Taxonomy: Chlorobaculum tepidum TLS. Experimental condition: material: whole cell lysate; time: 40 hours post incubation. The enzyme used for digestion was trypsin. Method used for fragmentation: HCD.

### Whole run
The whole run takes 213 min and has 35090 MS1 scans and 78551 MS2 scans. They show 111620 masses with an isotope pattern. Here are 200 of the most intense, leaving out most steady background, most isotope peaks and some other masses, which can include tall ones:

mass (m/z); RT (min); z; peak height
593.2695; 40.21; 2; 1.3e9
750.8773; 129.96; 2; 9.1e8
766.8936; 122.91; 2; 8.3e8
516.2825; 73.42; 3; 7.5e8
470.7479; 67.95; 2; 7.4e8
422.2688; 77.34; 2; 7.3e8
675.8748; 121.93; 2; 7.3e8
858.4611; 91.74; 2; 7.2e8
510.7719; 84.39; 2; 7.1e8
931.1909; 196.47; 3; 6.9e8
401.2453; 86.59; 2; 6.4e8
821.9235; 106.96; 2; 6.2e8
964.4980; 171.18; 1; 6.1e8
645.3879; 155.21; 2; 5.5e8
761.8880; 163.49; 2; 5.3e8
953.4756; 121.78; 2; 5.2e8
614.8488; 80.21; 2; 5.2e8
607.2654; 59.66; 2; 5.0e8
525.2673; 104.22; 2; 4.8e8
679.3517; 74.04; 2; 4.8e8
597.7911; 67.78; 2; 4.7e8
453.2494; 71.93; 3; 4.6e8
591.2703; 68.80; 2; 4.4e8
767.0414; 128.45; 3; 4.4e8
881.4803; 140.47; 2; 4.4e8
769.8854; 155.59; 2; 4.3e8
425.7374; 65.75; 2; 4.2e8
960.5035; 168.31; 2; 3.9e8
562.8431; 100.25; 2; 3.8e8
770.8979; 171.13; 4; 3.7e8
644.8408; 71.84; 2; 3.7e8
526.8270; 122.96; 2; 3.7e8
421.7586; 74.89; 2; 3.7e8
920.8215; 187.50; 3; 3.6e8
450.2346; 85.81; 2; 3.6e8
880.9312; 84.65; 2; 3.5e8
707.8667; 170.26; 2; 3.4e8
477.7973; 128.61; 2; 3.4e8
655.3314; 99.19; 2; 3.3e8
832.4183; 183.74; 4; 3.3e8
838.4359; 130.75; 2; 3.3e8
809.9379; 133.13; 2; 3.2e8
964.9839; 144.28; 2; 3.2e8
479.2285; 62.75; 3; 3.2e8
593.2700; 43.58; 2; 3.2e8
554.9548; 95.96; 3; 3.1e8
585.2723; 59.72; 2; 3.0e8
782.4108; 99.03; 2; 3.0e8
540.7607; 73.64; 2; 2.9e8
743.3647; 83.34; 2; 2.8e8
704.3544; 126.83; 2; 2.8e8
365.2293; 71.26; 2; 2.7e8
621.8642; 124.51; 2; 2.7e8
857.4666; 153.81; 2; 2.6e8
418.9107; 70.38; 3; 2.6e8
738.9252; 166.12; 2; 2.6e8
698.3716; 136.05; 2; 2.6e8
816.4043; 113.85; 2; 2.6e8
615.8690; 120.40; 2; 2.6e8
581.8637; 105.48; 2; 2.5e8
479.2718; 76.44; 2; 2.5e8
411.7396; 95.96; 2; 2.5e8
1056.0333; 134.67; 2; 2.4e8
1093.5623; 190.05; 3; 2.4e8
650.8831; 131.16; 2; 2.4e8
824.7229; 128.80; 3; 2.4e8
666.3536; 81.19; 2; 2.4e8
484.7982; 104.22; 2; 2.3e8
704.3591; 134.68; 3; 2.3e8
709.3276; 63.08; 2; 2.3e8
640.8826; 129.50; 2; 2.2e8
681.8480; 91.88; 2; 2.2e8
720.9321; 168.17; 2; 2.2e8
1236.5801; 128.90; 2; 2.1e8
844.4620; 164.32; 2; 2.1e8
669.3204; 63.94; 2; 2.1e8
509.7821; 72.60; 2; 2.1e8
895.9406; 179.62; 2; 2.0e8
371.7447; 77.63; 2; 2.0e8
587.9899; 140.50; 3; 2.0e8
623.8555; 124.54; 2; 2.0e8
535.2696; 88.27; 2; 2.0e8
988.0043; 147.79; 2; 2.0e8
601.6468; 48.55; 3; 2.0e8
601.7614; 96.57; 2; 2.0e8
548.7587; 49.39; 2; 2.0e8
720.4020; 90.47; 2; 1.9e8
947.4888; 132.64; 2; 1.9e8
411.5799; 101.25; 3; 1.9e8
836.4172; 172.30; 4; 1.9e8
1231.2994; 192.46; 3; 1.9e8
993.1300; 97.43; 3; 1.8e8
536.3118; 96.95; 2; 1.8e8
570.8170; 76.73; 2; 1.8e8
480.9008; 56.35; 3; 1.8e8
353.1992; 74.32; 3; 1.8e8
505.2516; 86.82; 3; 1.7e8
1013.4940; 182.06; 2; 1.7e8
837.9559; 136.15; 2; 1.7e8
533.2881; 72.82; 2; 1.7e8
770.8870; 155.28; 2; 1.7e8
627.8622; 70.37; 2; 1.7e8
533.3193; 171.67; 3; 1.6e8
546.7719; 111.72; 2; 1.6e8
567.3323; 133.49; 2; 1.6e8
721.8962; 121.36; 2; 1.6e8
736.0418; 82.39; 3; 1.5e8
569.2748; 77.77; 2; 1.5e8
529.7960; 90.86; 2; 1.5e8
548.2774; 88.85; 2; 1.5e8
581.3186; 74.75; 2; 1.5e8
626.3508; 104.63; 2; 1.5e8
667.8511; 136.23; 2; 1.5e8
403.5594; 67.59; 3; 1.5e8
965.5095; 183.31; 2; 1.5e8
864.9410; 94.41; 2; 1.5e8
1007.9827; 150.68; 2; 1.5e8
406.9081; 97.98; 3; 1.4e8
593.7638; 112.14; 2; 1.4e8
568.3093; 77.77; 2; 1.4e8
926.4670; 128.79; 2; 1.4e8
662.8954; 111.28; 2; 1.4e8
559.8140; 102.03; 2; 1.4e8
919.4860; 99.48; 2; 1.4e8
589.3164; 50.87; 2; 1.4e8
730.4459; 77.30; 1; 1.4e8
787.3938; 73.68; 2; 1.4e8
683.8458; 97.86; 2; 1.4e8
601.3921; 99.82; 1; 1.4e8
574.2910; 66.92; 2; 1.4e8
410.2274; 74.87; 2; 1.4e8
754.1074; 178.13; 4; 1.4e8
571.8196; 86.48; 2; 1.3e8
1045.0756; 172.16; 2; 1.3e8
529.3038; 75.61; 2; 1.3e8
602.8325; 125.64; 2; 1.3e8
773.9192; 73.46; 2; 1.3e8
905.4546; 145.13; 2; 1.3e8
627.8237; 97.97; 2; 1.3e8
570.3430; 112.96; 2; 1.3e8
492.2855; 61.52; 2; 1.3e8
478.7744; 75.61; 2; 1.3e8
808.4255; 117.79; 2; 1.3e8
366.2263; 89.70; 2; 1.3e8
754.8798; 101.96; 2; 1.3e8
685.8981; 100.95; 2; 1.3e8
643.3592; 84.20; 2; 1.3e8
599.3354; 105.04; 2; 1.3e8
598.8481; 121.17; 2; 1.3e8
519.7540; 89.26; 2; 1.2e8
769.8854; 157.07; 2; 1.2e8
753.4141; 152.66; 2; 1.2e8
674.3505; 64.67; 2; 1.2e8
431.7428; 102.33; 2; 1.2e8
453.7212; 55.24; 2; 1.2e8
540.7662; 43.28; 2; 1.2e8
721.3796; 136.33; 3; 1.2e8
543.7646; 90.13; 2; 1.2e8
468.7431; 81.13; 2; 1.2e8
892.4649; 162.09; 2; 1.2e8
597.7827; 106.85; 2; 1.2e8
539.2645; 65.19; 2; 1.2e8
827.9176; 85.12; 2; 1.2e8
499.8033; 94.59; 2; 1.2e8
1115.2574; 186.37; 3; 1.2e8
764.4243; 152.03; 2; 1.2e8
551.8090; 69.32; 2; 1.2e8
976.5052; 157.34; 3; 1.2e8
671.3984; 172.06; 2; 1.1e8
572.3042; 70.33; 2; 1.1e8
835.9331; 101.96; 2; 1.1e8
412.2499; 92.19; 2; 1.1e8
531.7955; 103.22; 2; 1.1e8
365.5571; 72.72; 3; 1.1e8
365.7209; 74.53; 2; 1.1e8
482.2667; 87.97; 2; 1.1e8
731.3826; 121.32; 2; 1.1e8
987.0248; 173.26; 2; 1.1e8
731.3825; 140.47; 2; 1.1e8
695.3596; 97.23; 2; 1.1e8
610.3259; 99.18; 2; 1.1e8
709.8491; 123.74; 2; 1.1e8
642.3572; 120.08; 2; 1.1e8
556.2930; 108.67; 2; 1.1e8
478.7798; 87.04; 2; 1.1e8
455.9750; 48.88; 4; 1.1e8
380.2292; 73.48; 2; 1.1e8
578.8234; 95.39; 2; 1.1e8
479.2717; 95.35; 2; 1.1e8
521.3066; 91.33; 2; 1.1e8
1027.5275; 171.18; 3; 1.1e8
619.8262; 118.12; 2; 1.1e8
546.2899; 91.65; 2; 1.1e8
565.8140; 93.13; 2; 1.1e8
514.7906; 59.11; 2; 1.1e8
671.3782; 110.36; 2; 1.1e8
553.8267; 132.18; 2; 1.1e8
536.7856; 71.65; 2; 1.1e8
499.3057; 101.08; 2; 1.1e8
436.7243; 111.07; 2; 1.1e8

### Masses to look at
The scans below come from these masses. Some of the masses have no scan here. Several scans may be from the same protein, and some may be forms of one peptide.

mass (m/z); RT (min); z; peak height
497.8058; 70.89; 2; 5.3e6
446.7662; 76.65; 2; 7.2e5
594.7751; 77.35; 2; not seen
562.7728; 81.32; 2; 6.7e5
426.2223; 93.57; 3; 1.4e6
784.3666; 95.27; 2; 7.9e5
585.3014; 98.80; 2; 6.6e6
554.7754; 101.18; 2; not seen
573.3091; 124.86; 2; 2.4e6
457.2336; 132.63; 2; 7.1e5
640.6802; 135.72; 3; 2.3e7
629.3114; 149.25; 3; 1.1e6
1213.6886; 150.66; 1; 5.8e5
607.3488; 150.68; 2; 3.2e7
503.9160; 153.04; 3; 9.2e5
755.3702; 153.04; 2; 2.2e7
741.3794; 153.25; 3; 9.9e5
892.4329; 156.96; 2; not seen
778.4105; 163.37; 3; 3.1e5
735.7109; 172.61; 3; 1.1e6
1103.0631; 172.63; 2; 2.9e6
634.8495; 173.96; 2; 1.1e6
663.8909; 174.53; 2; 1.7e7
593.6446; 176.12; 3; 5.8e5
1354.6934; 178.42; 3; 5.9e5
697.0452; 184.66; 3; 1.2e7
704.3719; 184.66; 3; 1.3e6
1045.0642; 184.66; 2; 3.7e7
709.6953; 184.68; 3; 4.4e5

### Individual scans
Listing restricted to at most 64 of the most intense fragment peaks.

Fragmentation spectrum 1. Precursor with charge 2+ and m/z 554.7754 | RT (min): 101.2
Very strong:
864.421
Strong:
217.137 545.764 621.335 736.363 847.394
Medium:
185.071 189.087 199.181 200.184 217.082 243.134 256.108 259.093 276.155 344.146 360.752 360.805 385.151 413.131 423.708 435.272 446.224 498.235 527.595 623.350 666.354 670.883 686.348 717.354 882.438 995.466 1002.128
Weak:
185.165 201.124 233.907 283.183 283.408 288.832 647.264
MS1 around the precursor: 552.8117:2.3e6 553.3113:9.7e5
Peak assignments: y3 435.27 | y5 621.34 | y6 736.36 | y7 864.42 | y8 995.47 | y8++ 498.24 | y7-NH3 847.39 | y7-H2O++ 423.71 | a2 217.14 | int EL 243.13
Proposed peptides: {"LMQDGELFR": "99%"}
From: Glycosyl transferase (CT1882, Q8KBA7)

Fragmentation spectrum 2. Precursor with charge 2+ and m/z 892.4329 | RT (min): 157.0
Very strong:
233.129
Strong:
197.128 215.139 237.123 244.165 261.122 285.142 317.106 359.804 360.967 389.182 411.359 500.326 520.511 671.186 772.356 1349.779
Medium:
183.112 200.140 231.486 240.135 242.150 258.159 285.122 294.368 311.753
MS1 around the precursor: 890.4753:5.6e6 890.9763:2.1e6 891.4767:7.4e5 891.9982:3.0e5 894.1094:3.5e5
Peak assignments: no ion series assigned
Proposed peptides: unknown

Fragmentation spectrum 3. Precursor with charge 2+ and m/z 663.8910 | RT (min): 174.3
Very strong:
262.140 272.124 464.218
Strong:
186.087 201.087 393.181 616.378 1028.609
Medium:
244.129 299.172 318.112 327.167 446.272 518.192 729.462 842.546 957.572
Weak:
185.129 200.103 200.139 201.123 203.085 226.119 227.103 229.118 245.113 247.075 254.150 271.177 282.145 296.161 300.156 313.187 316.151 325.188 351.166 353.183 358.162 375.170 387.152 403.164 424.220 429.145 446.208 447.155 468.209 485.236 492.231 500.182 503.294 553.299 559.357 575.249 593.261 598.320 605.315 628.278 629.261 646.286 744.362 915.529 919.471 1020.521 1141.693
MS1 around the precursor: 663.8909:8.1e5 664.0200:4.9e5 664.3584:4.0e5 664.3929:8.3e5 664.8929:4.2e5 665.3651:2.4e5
Peak assignments: y4 446.27 | y5 559.36 | y6 616.38 | y7 729.46 | y8 842.55 | y9 957.57 | y10 1028.61 | y11 1141.69 | b2 186.09 | b3 299.17 | b5 485.24 | b6 598.32 | b3-NH3 282.15 | b4-NH3 353.18 | b5-NH3 468.21 | a3 271.18 | int IAD 300.16
Proposed peptides: {"ANIADLLGIGTRL": "99%"}
From: DUF4438 domain-containing protein (CT1979, Q8KB19)

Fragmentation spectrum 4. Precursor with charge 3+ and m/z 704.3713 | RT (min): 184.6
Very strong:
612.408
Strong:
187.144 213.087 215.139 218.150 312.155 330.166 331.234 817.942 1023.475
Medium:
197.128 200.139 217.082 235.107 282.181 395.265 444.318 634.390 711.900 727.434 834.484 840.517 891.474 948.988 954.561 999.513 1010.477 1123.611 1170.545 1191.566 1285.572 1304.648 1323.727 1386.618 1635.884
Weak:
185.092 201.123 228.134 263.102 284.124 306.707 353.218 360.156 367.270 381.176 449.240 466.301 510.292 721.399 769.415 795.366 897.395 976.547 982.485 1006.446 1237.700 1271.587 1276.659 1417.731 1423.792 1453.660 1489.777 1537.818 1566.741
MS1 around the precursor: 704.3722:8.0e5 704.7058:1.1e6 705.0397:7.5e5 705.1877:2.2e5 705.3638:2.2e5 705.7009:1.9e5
Peak assignments: no ion series assigned
Proposed peptides: none found

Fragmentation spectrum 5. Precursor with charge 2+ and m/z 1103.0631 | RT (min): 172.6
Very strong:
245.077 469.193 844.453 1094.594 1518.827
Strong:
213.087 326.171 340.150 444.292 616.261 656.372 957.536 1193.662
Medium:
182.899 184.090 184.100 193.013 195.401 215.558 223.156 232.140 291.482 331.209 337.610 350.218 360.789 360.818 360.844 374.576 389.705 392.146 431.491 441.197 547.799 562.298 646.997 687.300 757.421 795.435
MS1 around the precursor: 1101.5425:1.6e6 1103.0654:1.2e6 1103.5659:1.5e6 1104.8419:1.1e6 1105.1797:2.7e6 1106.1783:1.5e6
Peak assignments: y2 232.14 | y3 331.21 | y4 444.29 | y6 656.37 | y7 757.42 | y8 844.45 | y9 957.54 | y10 1094.59 | y10++ 547.80 | y11 1193.66 | y14 1518.83 | y15++ 795.44 | b3 340.15 | b4 469.19 | b5 616.26 | b6 687.30 | a4 441.20 | int PD 213.09 | int DE 245.08 | int PDI 326.17 | int IVH 350.22 | int DEF 392.15 | int PDIVH 562.30
Proposed peptides: {"(-17.03)-QLDEFAPDIVHISTPDIVGR": "99%"}
From: Glycosyl transferase (CT1882, Q8KBA7)

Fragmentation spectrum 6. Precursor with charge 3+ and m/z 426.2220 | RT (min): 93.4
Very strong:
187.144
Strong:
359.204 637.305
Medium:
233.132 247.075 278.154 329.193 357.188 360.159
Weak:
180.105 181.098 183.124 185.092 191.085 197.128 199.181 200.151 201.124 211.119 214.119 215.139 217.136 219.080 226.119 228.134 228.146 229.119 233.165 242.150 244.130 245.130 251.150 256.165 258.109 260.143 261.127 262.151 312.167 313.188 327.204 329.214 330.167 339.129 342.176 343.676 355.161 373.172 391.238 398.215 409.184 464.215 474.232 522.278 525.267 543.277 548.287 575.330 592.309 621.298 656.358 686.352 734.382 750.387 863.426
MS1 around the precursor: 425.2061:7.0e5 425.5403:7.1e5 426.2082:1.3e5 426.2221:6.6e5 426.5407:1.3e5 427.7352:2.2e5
Peak assignments: y2 262.15 | y3 359.20 | y3++ 180.11 | y4 474.23 | y5 621.30 | y6 734.38 | y7 863.43 | b5 543.28 | b6 656.36 | y3-NH3 342.18 | b5-H2O 525.27
Proposed peptides: {"GIDKELFDPSR": "90%"}
From: Glycosyl transferase (CT1882, Q8KBA7)

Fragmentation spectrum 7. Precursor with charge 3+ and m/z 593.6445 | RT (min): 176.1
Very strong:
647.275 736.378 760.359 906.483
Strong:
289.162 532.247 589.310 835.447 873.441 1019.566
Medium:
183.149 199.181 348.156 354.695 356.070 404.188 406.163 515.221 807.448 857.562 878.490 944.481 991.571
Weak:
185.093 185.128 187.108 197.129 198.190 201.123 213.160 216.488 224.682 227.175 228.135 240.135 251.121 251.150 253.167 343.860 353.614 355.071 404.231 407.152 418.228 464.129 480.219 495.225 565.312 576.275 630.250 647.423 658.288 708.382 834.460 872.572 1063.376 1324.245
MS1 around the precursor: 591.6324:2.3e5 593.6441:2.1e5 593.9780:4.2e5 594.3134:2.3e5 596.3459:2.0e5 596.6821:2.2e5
Peak assignments: y2 289.16 | y3 404.19 | y4 532.25 | y5 647.28 | y6 760.36 | y7 873.44 | y8 944.48 | b5 589.31 | b6 736.38 | b7 835.45 | b7++ 418.23 | b8 906.48 | b9 1019.57 | y4-NH3 515.22 | y5-NH3 630.25 | b2-NH3 253.17 | a6 708.38 | a7 807.45 | a8 878.49 | a9 991.57 | int AL 185.13 | int LL-CO 199.18 | int LL 227.18
Proposed peptides: {"IRFGDFVALLDQDNR": "99%"}
From: DUF4438 domain-containing protein (CT1979, Q8KB19)

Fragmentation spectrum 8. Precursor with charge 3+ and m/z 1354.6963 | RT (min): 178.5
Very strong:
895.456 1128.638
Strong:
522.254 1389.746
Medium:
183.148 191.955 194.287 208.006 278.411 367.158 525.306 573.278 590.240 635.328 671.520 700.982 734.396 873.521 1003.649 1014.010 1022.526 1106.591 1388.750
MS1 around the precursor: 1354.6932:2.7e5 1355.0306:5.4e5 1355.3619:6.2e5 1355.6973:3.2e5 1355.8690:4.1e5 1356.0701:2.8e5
Peak assignments: y4 522.25 | y7 895.46 | y12 1388.75 | b6 635.33 | b7 734.40 | int PVNLT 525.31 | y12 isotope 1389.75
Proposed peptides: {"NGHQVVVWTPDFTPEANASVPVNLTPSVPIPLYPDYK": "60%"}
From: Glycosyl transferase (CT1882, Q8KBA7), if the peptide is right

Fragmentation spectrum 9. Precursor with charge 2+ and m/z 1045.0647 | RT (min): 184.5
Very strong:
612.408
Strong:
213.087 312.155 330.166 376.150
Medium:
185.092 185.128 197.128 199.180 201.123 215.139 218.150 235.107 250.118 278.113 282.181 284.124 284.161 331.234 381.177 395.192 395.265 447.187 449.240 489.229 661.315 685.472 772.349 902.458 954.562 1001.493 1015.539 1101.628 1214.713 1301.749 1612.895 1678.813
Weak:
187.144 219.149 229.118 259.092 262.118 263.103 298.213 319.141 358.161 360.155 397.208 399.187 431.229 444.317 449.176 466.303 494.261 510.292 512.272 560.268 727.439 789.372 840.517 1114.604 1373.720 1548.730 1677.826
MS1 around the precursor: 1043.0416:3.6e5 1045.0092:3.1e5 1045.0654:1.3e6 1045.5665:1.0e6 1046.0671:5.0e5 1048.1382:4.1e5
Peak assignments: y2 218.15 | y3 331.23 | y4 444.32 | y6 612.41 | y7 727.44 | y8 840.52 | y9 954.56 | y10 1101.63 | y11 1214.71 | y12 1301.75 | y15 1612.90 | b2 215.14 | b3 330.17 | y2-NH3 201.12 | b2-H2O 197.13 | b3-H2O 312.16 | a2 187.14 | int PD-CO 185.09 | int AL 185.13 | int PD 213.09 | int LD 229.12 | int DF-CO 235.11 | int FN 262.12 | int DF 263.10 | int PAL 282.18 | int DPA 284.12 | int ALL 298.21 | int DFP 360.16 | int PALL 395.27 | int LDPA 397.21 | int PDVS 399.19 | int PALLA 466.30 | int PDVSL 512.27
Proposed peptides: {"LTDFPDVSLFNLDPALLAK": "99%"}
From: DUF4438 domain-containing protein (CT1979, Q8KB19)

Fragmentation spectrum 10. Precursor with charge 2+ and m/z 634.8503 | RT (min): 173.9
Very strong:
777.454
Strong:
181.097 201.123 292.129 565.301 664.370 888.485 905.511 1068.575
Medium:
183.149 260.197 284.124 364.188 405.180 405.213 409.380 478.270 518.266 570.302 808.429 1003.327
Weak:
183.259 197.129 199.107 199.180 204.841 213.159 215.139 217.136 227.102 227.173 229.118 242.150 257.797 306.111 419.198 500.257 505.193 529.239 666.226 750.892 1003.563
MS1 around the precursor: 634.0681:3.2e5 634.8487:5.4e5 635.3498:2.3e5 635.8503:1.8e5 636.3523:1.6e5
Peak assignments: y2 260.20 | y4 478.27 | y5 565.30 | y6 664.37 | y7 777.45 | y8 905.51 | y9 1068.58 | b2 201.12 | b3 364.19 | y8-NH3 888.49 | int LV 213.16 | int QL 242.15 | int YQ 292.13 | int SSM 306.11 | int VSSM 405.18 | int IYQ 405.21 | int SSMI 419.20
Proposed peptides: {"SIYQLVSSMIK": "99%"}
From: Glycosyl transferase (CT1882, Q8KBA7)

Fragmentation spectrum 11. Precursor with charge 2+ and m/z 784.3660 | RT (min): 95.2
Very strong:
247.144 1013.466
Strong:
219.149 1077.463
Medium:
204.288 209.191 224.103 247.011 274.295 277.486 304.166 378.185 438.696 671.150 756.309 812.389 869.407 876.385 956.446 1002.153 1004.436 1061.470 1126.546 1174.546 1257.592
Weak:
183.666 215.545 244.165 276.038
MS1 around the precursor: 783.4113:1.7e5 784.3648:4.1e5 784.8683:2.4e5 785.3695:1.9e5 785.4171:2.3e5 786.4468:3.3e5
Peak assignments: y7 876.39 | y7++ 438.70 | y10 1077.46 | b2 247.14 | b3 378.19 | y7-CH4SO 812.39 | y8-CH4SO 869.41 | y9-CH4SO 956.45 | y10-CH4SO 1013.47 | y11-CH4SO 1126.55 | y12-CH4SO 1257.59 | a2 219.15
Proposed peptides: {"FVMIGSGPEEAQM(+15.99)R": "90%"}
From: Glycosyl transferase (CT1882, Q8KBA7)

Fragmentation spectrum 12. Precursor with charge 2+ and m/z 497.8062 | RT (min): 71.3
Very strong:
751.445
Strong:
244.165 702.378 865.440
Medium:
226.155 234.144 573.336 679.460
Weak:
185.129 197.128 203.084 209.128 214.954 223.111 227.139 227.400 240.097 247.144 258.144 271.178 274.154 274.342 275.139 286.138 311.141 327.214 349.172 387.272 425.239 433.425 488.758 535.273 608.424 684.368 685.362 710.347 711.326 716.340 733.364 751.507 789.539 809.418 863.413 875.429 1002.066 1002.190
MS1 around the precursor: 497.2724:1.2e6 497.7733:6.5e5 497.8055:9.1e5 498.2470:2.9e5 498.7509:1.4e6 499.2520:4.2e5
Peak assignments: y2 244.17 | b3 327.21 | b7 751.45 | y2-H2O 226.16 | y2-NH3 227.14 | int PVID 425.24
Proposed peptides: {"GIRPVIDPK": "65%"}
From: DUF4438 domain-containing protein (CT1979, Q8KB19), if the peptide is right

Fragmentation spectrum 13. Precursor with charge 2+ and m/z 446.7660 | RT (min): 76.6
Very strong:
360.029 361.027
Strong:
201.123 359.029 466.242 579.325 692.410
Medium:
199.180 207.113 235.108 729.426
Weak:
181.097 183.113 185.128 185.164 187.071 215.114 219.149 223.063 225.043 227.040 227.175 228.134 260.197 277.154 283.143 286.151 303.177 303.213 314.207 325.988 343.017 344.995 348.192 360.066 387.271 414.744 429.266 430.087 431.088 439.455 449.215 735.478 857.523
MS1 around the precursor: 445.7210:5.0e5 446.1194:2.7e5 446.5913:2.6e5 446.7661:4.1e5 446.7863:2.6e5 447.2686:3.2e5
Peak assignments: y3 303.18 | y4 466.24 | y5 579.33 | y6 692.41 | b2 201.12 | b3 314.21 | y2-NH3 215.11 | y3-NH3 286.15 | y4-NH3 449.22 | b2-H2O 183.11 | int IYA 348.19
Proposed peptides: {"TVIIYAGR": "99%"}
From: Glycosyl transferase (CT1882, Q8KBA7)

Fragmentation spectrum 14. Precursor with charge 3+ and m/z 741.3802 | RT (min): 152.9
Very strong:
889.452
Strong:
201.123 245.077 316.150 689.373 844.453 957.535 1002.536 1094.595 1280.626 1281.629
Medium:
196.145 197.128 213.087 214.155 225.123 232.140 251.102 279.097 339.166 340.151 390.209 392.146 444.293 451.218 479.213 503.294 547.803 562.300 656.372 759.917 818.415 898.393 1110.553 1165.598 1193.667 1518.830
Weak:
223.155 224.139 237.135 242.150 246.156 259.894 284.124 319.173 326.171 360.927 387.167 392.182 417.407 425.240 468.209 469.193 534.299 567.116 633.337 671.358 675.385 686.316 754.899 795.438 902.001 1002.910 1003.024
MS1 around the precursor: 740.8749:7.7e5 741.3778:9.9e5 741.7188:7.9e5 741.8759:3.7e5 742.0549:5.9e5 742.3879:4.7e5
Against scan 5, this peptide measures about 17.01 Da heavier. Recurring here: scan 5's y6, y8, y9, y10, y10++, y11, y14 and y15++.
Peak assignments: y2 232.14 | y4 444.29 | y6 656.37 | y8 844.45 | y9 957.54 | y10 1094.60 | y10++ 547.80 | y11 1193.67 | y14 1518.83 | y14++ 759.92 | y15++ 795.44 | b2 242.15 | b2-H2O 224.14 | b2-NH3 225.12 | b3-H2O 339.17 | b3-NH3 340.15 | b4-H2O 468.21 | b4-NH3 469.19 | b6-H2O 686.32 | b8-H2O 898.39 | b10-H2O 1110.55 | a2 214.16 | int APD 284.12 | int PDI 326.17 | int DEF 392.15 | int PDIV 425.24 | int PDIVH 562.30 | int PDIVHI 675.39
Proposed peptides: {"QLDEFAPDIVHISTPDIVGR": "90%"}
From: Glycosyl transferase (CT1882, Q8KBA7)

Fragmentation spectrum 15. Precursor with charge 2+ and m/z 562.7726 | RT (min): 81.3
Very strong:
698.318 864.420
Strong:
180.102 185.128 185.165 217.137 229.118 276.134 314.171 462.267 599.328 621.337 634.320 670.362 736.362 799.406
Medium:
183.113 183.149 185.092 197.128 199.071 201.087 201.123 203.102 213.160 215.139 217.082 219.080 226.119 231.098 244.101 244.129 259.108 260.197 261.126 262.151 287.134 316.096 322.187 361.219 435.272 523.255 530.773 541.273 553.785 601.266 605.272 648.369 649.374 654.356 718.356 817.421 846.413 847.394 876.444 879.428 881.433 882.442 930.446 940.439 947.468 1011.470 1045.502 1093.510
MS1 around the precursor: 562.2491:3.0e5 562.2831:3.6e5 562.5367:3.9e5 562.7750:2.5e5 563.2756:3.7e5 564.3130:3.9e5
Compared with scan 1, this peptide measures about 15.99 Da heavier. The peaks in common include that scan's y3, y5, y6 and y7. Moved by the same mass: that scan's y8 to 1011.47.
Peak assignments: y2 322.19 | y3 435.27 | y5 621.34 | y6 736.36 | y7 864.42 | y8 1011.47 | b2 261.13 | y6-H2O 718.36 | y7-H2O 846.41 | y7-NH3 847.39 | b2-CH4SO 197.13 | precursor-CH4SO++ 530.77
Proposed peptides: {"LM(+15.99)QDGELFR": "99%"}
From: Glycosyl transferase (CT1882, Q8KBA7)
Likely interfering peptide: IDM(+15.99)SEYMEAHTVSR/3 at m/z 562.25, with b2 229.12 | y2 262.15 | y3 361.22 | y4 462.27 | y5 599.33 | y6 670.36 | y7 799.41 | y8 930.45 | y9 1093.51

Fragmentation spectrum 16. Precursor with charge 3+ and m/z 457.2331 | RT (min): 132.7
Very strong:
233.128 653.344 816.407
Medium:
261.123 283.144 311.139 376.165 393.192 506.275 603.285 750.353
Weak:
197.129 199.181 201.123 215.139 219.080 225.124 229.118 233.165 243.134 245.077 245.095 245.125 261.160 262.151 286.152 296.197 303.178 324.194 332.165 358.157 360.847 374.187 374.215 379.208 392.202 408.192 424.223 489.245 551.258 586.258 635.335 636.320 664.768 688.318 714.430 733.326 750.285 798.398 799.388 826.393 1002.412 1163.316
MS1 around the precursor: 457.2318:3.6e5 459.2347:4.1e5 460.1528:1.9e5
Peak assignments: no ion series assigned
Proposed peptides: unidentified

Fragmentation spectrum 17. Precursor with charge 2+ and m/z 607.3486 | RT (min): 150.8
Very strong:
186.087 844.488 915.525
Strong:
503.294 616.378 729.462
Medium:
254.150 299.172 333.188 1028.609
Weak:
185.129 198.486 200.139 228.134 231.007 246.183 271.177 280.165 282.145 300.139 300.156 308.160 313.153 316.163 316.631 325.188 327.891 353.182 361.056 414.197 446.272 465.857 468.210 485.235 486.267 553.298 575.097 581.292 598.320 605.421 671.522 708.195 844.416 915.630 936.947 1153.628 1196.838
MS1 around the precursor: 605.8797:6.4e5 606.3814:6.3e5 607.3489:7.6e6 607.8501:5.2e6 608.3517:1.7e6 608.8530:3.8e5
Relative to scan 3, this peptide measures about 113.08 Da lighter. Shared peaks include scan 3's b2, b3, b5 and b6. Shifted by that mass: scan 3's y4 to 333.19 (y3 here), y5 to 446.27 (y4 here), y6 to 503.29 (y5 here), y7 to 616.38 (y6 here), y8 to 729.46 (y7 here).
Peak assignments: y3 333.19 | y4 446.27 | y5 503.29 | y6 616.38 | y7 729.46 | y8 844.49 | y9 915.53 | y10 1028.61 | b2 186.09 | b3 299.17 | b5 485.24 | b6 598.32 | y3-NH3 316.16 | y5-NH3 486.27 | b3-NH3 282.15 | b4-NH3 353.18 | b5-NH3 468.21 | b6-NH3 581.29 | a3 271.18 | int IA 185.13 | int NI-CO 200.14 | int NI 228.13 | int IAD 300.16 | int NIAD 414.20
Proposed peptides: {"ANIADLLGIGTR": "99%"}
From: DUF4438 domain-containing protein (CT1979, Q8KB19)

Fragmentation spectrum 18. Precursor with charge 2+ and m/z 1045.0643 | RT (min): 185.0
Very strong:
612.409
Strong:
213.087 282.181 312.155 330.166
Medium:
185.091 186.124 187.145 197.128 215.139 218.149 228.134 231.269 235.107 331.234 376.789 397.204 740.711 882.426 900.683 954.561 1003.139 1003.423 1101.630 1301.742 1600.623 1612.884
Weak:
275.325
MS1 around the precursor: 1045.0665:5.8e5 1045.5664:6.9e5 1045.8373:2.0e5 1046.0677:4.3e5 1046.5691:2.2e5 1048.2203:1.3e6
The same precursor as scan 9. The peaks in common include scan 9's b3, y2, y3, y6, y9, y10, y12 and y15.
Peak assignments: y2 218.15 | y3 331.23 | y6 612.41 | y9 954.56 | y10 1101.63 | y12 1301.74 | y15 1612.88 | b2 215.14 | b3 330.17 | b2-H2O 197.13 | b3-H2O 312.16 | a2 187.15 | int PD-CO 185.09 | int PD 213.09 | int NL 228.13 | int PAL 282.18
Proposed peptides: {"LTDFPDVSLFNLDPALLAK": "99%"}
From: DUF4438 domain-containing protein (CT1979, Q8KB19)

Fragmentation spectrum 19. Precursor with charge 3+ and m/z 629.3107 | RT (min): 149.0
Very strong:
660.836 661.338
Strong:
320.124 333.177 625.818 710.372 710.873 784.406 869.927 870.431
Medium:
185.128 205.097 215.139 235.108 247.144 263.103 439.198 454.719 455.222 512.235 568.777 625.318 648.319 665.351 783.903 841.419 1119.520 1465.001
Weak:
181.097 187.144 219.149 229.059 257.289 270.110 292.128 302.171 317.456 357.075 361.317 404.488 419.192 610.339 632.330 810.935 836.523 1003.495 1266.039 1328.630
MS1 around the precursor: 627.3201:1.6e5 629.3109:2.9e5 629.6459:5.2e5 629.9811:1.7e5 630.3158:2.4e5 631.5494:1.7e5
Peak assignments: y5 665.35 | y5++ 333.18 | y7++ 454.72 | y8++ 512.24 | y9++ 568.78 | y10++ 625.32 | y11++ 660.84 | y12++ 710.37 | y13++ 783.90 | y14++ 841.42 | y15++ 869.93 | b2 205.10 | b3 320.12 | y5-NH3 648.32 | y9-NH3 1119.52 | a3 292.13 | int AL 185.13 | int FV-CO 219.15 | int DF-CO 235.11 | int FV 247.14 | int DF 263.10 | int GDFV 419.19 | y10++ isotope 625.82 | y11++ isotope 661.34 | y15++ isotope 870.43
Proposed peptides: {"FGDFVALLDQDNRYGR": "99%"}
From: DUF4438 domain-containing protein (CT1979, Q8KB19)

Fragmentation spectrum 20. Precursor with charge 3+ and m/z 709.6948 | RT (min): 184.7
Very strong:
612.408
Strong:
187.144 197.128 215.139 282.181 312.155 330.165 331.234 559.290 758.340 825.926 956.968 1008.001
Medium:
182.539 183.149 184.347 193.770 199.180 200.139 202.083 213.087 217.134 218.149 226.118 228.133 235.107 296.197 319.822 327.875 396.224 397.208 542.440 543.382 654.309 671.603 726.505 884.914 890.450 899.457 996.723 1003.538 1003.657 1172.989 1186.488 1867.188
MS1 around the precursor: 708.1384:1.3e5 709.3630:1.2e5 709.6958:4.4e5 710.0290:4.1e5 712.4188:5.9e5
Peak assignments: y2 218.15 | y3 331.23 | y6 612.41 | y15++ 825.93 | y16++ 899.46 | y17++ 956.97 | b2 215.14 | b3 330.17 | y2-H2O 200.14 | y16-H2O++ 890.45 | b2-H2O 197.13 | b3-H2O 312.16 | a2 187.14 | int DP 213.09 | int NL 228.13 | int PAL 282.18 | int LDPA 397.21
Proposed peptides: {"LTDFPDVSLFNLDPALLAK, carrying a calcium ion in place of two protons (+37.947 Da) at an undetermined site": "40%"}
From: DUF4438 domain-containing protein (CT1979, Q8KB19), if the peptide is right

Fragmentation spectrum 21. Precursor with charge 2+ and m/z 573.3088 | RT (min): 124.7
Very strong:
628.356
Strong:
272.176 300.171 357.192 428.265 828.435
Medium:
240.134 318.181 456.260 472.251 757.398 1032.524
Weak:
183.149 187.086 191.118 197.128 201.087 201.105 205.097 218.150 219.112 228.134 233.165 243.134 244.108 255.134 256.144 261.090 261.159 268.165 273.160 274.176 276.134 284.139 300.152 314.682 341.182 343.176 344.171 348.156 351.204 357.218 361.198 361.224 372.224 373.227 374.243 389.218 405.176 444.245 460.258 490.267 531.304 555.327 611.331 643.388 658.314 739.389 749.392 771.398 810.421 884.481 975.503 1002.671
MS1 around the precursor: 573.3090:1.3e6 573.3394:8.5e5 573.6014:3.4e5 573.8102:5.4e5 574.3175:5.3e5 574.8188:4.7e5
Peak assignments: y2 361.20 | y4 531.30 | y5 628.36 | y5++ 314.68 | y6 757.40 | y7 828.44 | y8 975.50 | y9 1032.52 | b3 318.18 | b4 389.22 | y2-NH3 344.17 | y5-NH3 611.33 | y6-H2O 739.39 | y7-H2O 810.42 | b3-H2O 300.17 | a4 361.22 | int FA-CO 191.12 | int AE 201.09 | int GF 205.10 | int FA 219.11 | int PAV 268.17 | int GFA 276.13 | int FAE 348.16 | int AVW 357.19 | int GFAE 405.18
Proposed peptides: {"LGFAEPAVWR": "99%"}
From: Glycosyl transferase (CT1882, Q8KBA7)

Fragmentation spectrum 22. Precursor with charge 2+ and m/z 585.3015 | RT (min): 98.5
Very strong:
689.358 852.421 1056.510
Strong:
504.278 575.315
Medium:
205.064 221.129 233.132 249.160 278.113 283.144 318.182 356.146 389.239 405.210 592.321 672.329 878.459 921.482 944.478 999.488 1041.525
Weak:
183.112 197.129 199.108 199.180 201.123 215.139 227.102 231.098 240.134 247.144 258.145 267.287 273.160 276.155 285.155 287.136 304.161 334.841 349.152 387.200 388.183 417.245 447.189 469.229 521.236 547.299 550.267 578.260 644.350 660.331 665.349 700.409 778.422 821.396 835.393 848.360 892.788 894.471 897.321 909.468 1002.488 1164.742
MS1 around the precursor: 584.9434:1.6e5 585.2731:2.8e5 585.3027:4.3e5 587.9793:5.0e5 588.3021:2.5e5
Peak assignments: y2 304.16 | y3 405.21 | y4 504.28 | y5 575.32 | y6 689.36 | y7 852.42 | y8 999.49 | y9 1056.51 | b3 318.18 | y2-NH3 287.14 | y3-H2O 387.20 | y3-NH3 388.18 | y6-NH3 672.33 | y7-NH3 835.39 | b5-NH3 578.26 | int VT-H2O 183.11 | int VT 201.12 | int TE 231.10 | int YN 278.11 | int NAV 285.16 | int YNA 349.15
Proposed peptides: {"LGFYNAVTER": "99%"}
From: Glycosyl transferase (CT1882, Q8KBA7)
Likely interfering peptide: KYNVFELEK/2 at m/z 585.31, with y2 276.16 | y3 389.24 | y5 665.35 | y7 878.46 | b7 894.47 | y8 1041.53

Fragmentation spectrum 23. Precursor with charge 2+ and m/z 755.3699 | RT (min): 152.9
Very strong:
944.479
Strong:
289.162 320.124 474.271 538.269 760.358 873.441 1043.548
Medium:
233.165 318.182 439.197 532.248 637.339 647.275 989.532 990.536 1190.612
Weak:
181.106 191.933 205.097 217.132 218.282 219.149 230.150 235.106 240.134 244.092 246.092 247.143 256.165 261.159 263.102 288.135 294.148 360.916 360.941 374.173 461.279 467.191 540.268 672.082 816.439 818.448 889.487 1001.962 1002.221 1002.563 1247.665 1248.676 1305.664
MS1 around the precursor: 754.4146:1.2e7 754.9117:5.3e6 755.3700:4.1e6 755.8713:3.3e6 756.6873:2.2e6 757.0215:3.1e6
Relative to scan 7, the neutral mass is about 269.19 Da lighter. The peaks in common include that scan's y2, y4, y5, y6, y7 and y8. Moved by the same mass: scan 7's b5 to 320.12 (b3 here), b6 to 467.19 (b4 here).
Peak assignments: y2 289.16 | y4 532.25 | y5 647.28 | y6 760.36 | y7 873.44 | y8 944.48 | y9 1043.55 | y10 1190.61 | b2 205.10 | b3 320.12 | b4 467.19 | a4 439.20 | int FV-CO 219.15 | int DF-CO 235.11 | int DQ 244.09 | int FV 247.14 | int DF 263.10 | int FVA 318.18
Proposed peptides: {"FGDFVALLDQDNR": "99%"}
From: DUF4438 domain-containing protein (CT1979, Q8KB19)

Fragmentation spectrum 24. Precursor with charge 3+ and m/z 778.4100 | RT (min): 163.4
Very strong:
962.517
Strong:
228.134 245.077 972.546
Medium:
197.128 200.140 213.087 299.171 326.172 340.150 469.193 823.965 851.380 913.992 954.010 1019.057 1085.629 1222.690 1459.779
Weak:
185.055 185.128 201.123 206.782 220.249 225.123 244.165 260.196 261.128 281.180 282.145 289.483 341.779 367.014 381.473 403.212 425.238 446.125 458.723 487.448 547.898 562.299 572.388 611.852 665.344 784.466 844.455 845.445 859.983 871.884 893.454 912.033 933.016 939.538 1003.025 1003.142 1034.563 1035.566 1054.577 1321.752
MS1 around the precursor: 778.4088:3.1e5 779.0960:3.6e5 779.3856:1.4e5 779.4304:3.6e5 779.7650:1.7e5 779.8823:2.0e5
Compared with scan 5, this peptide measures about 128.10 Da heavier. The peaks in common include that scan's b3 and b4. Moved by the same mass: that scan's y4 to 572.39 (y5 here), y6 to 784.47 (y7 here), y8 to 972.55 (y9 here), y9 to 1085.63 (y10 here), y10 to 1222.69 (y11 here).
Peak assignments: y5 572.39 | y7 784.47 | y9 972.55 | y10 1085.63 | y11 1222.69 | y11++ 611.85 | y12 1321.75 | y15++ 823.97 | y17++ 933.02 | b2 225.12 | b3 340.15 | b4 469.19 | a2 197.13 | int PDI 326.17 | int PDIV 425.24 | int PDIVH 562.30
Proposed peptides: {"(-17.03)-QLDEFAPDIVHISTPDIVGRK": "99%"}
From: Glycosyl transferase (CT1882, Q8KBA7)

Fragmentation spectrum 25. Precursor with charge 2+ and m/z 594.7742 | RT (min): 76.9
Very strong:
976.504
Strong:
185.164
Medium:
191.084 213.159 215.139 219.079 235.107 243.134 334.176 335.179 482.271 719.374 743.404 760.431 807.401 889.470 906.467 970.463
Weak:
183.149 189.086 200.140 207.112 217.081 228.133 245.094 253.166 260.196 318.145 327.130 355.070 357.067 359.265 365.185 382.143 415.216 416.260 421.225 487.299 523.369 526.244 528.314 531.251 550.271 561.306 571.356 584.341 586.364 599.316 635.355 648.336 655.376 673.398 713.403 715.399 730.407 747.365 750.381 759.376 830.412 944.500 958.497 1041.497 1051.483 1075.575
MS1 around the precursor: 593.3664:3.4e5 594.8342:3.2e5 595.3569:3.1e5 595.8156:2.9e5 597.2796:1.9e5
Peak assignments: y3 421.23 | y5 635.36 | y6 750.38 | y7 807.40 | y8 970.46 | y9 1041.50 | b2 219.08 | b3 382.14 | y5-CH4SO 571.36 | y7-CH4SO 743.40 | y8-CH4SO 906.47 | b3-CH4SO 318.15 | a2 191.08
Proposed peptides: {"M(+15.99)AYGDTIM(+15.99)VR": "90%"}
From: DUF4438 domain-containing protein (CT1979, Q8KB19)
Likely interfering peptide: IVSESSVAAGIR/2 at m/z 594.83, with b2 213.16 | y4 416.26 | y5 487.30 | y6 586.36 | y7 673.40 | y8 760.43 | y9 889.47 | y10 976.50 | y11 1075.58

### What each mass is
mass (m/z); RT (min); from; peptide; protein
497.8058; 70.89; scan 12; GIRPVIDPK (uncertain); DUF4438 domain-containing protein (Q8KB19), if the peptide is right
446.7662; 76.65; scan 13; TVIIYAGR; Glycosyl transferase (Q8KBA7)
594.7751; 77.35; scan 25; M(+15.99)AYGDTIM(+15.99)VR; DUF4438 domain-containing protein (Q8KB19)
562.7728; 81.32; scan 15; LM(+15.99)QDGELFR; Glycosyl transferase (Q8KBA7)
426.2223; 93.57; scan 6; GIDKELFDPSR; Glycosyl transferase (Q8KBA7)
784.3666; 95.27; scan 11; FVMIGSGPEEAQM(+15.99)R; Glycosyl transferase (Q8KBA7)
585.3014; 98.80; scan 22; LGFYNAVTER; Glycosyl transferase (Q8KBA7)
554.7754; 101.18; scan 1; LMQDGELFR; Glycosyl transferase (Q8KBA7)
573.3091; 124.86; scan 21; LGFAEPAVWR; Glycosyl transferase (Q8KBA7)
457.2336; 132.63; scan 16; unknown; -
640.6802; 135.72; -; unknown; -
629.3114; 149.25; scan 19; FGDFVALLDQDNRYGR; DUF4438 domain-containing protein (Q8KB19)
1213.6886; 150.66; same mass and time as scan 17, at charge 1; ANIADLLGIGTR; DUF4438 domain-containing protein (Q8KB19)
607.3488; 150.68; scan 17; ANIADLLGIGTR; DUF4438 domain-containing protein (Q8KB19)
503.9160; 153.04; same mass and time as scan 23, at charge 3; FGDFVALLDQDNR; DUF4438 domain-containing protein (Q8KB19)
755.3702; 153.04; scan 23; FGDFVALLDQDNR; DUF4438 domain-containing protein (Q8KB19)
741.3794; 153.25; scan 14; QLDEFAPDIVHISTPDIVGR; Glycosyl transferase (Q8KBA7)
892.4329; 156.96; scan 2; unknown; -
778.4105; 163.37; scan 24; (-17.03)-QLDEFAPDIVHISTPDIVGRK; Glycosyl transferase (Q8KBA7)
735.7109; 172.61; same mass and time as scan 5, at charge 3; (-17.03)-QLDEFAPDIVHISTPDIVGR; Glycosyl transferase (Q8KBA7)
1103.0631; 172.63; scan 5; (-17.03)-QLDEFAPDIVHISTPDIVGR; Glycosyl transferase (Q8KBA7)
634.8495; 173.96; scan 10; SIYQLVSSMIK; Glycosyl transferase (Q8KBA7)
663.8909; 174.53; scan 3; ANIADLLGIGTRL; DUF4438 domain-containing protein (Q8KB19)
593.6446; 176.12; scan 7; IRFGDFVALLDQDNR; DUF4438 domain-containing protein (Q8KB19)
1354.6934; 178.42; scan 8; NGHQVVVWTPDFTPEANASVPVNLTPSVPIPLYPDYK (uncertain); Glycosyl transferase (Q8KBA7), if the peptide is right
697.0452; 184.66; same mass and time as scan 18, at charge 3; LTDFPDVSLFNLDPALLAK; DUF4438 domain-containing protein (Q8KB19)
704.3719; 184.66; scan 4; unknown; -
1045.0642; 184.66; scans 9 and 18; LTDFPDVSLFNLDPALLAK; DUF4438 domain-containing protein (Q8KB19)
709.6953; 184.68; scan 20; LTDFPDVSLFNLDPALLAK, carrying a calcium ion in place of two protons (+37.947 Da) at an undetermined site (only a guess); DUF4438 domain-containing protein (Q8KB19), if the peptide is right

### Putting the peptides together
- Scans 1, 5, 6, 10, 11, 13, 14, 15, 21, 22 and 24: 9 peptides of Glycosyl transferase (CT1882, Q8KBA7). These scans cover residues 20-30, 68-98, 127-136, 173-183, 198-205, 233-246 and 332-340 of its 376 residues. Scan 8 may belong here too.
- Scans 3, 7, 9, 17, 18, 19, 23 and 25: 7 peptides of DUF4438 domain-containing protein (CT1979, Q8KB19). These scans cover residues 140-149, 157-175, 231-248 and 293-305 of its 305 residues. Scans 12 and 20 may belong here too.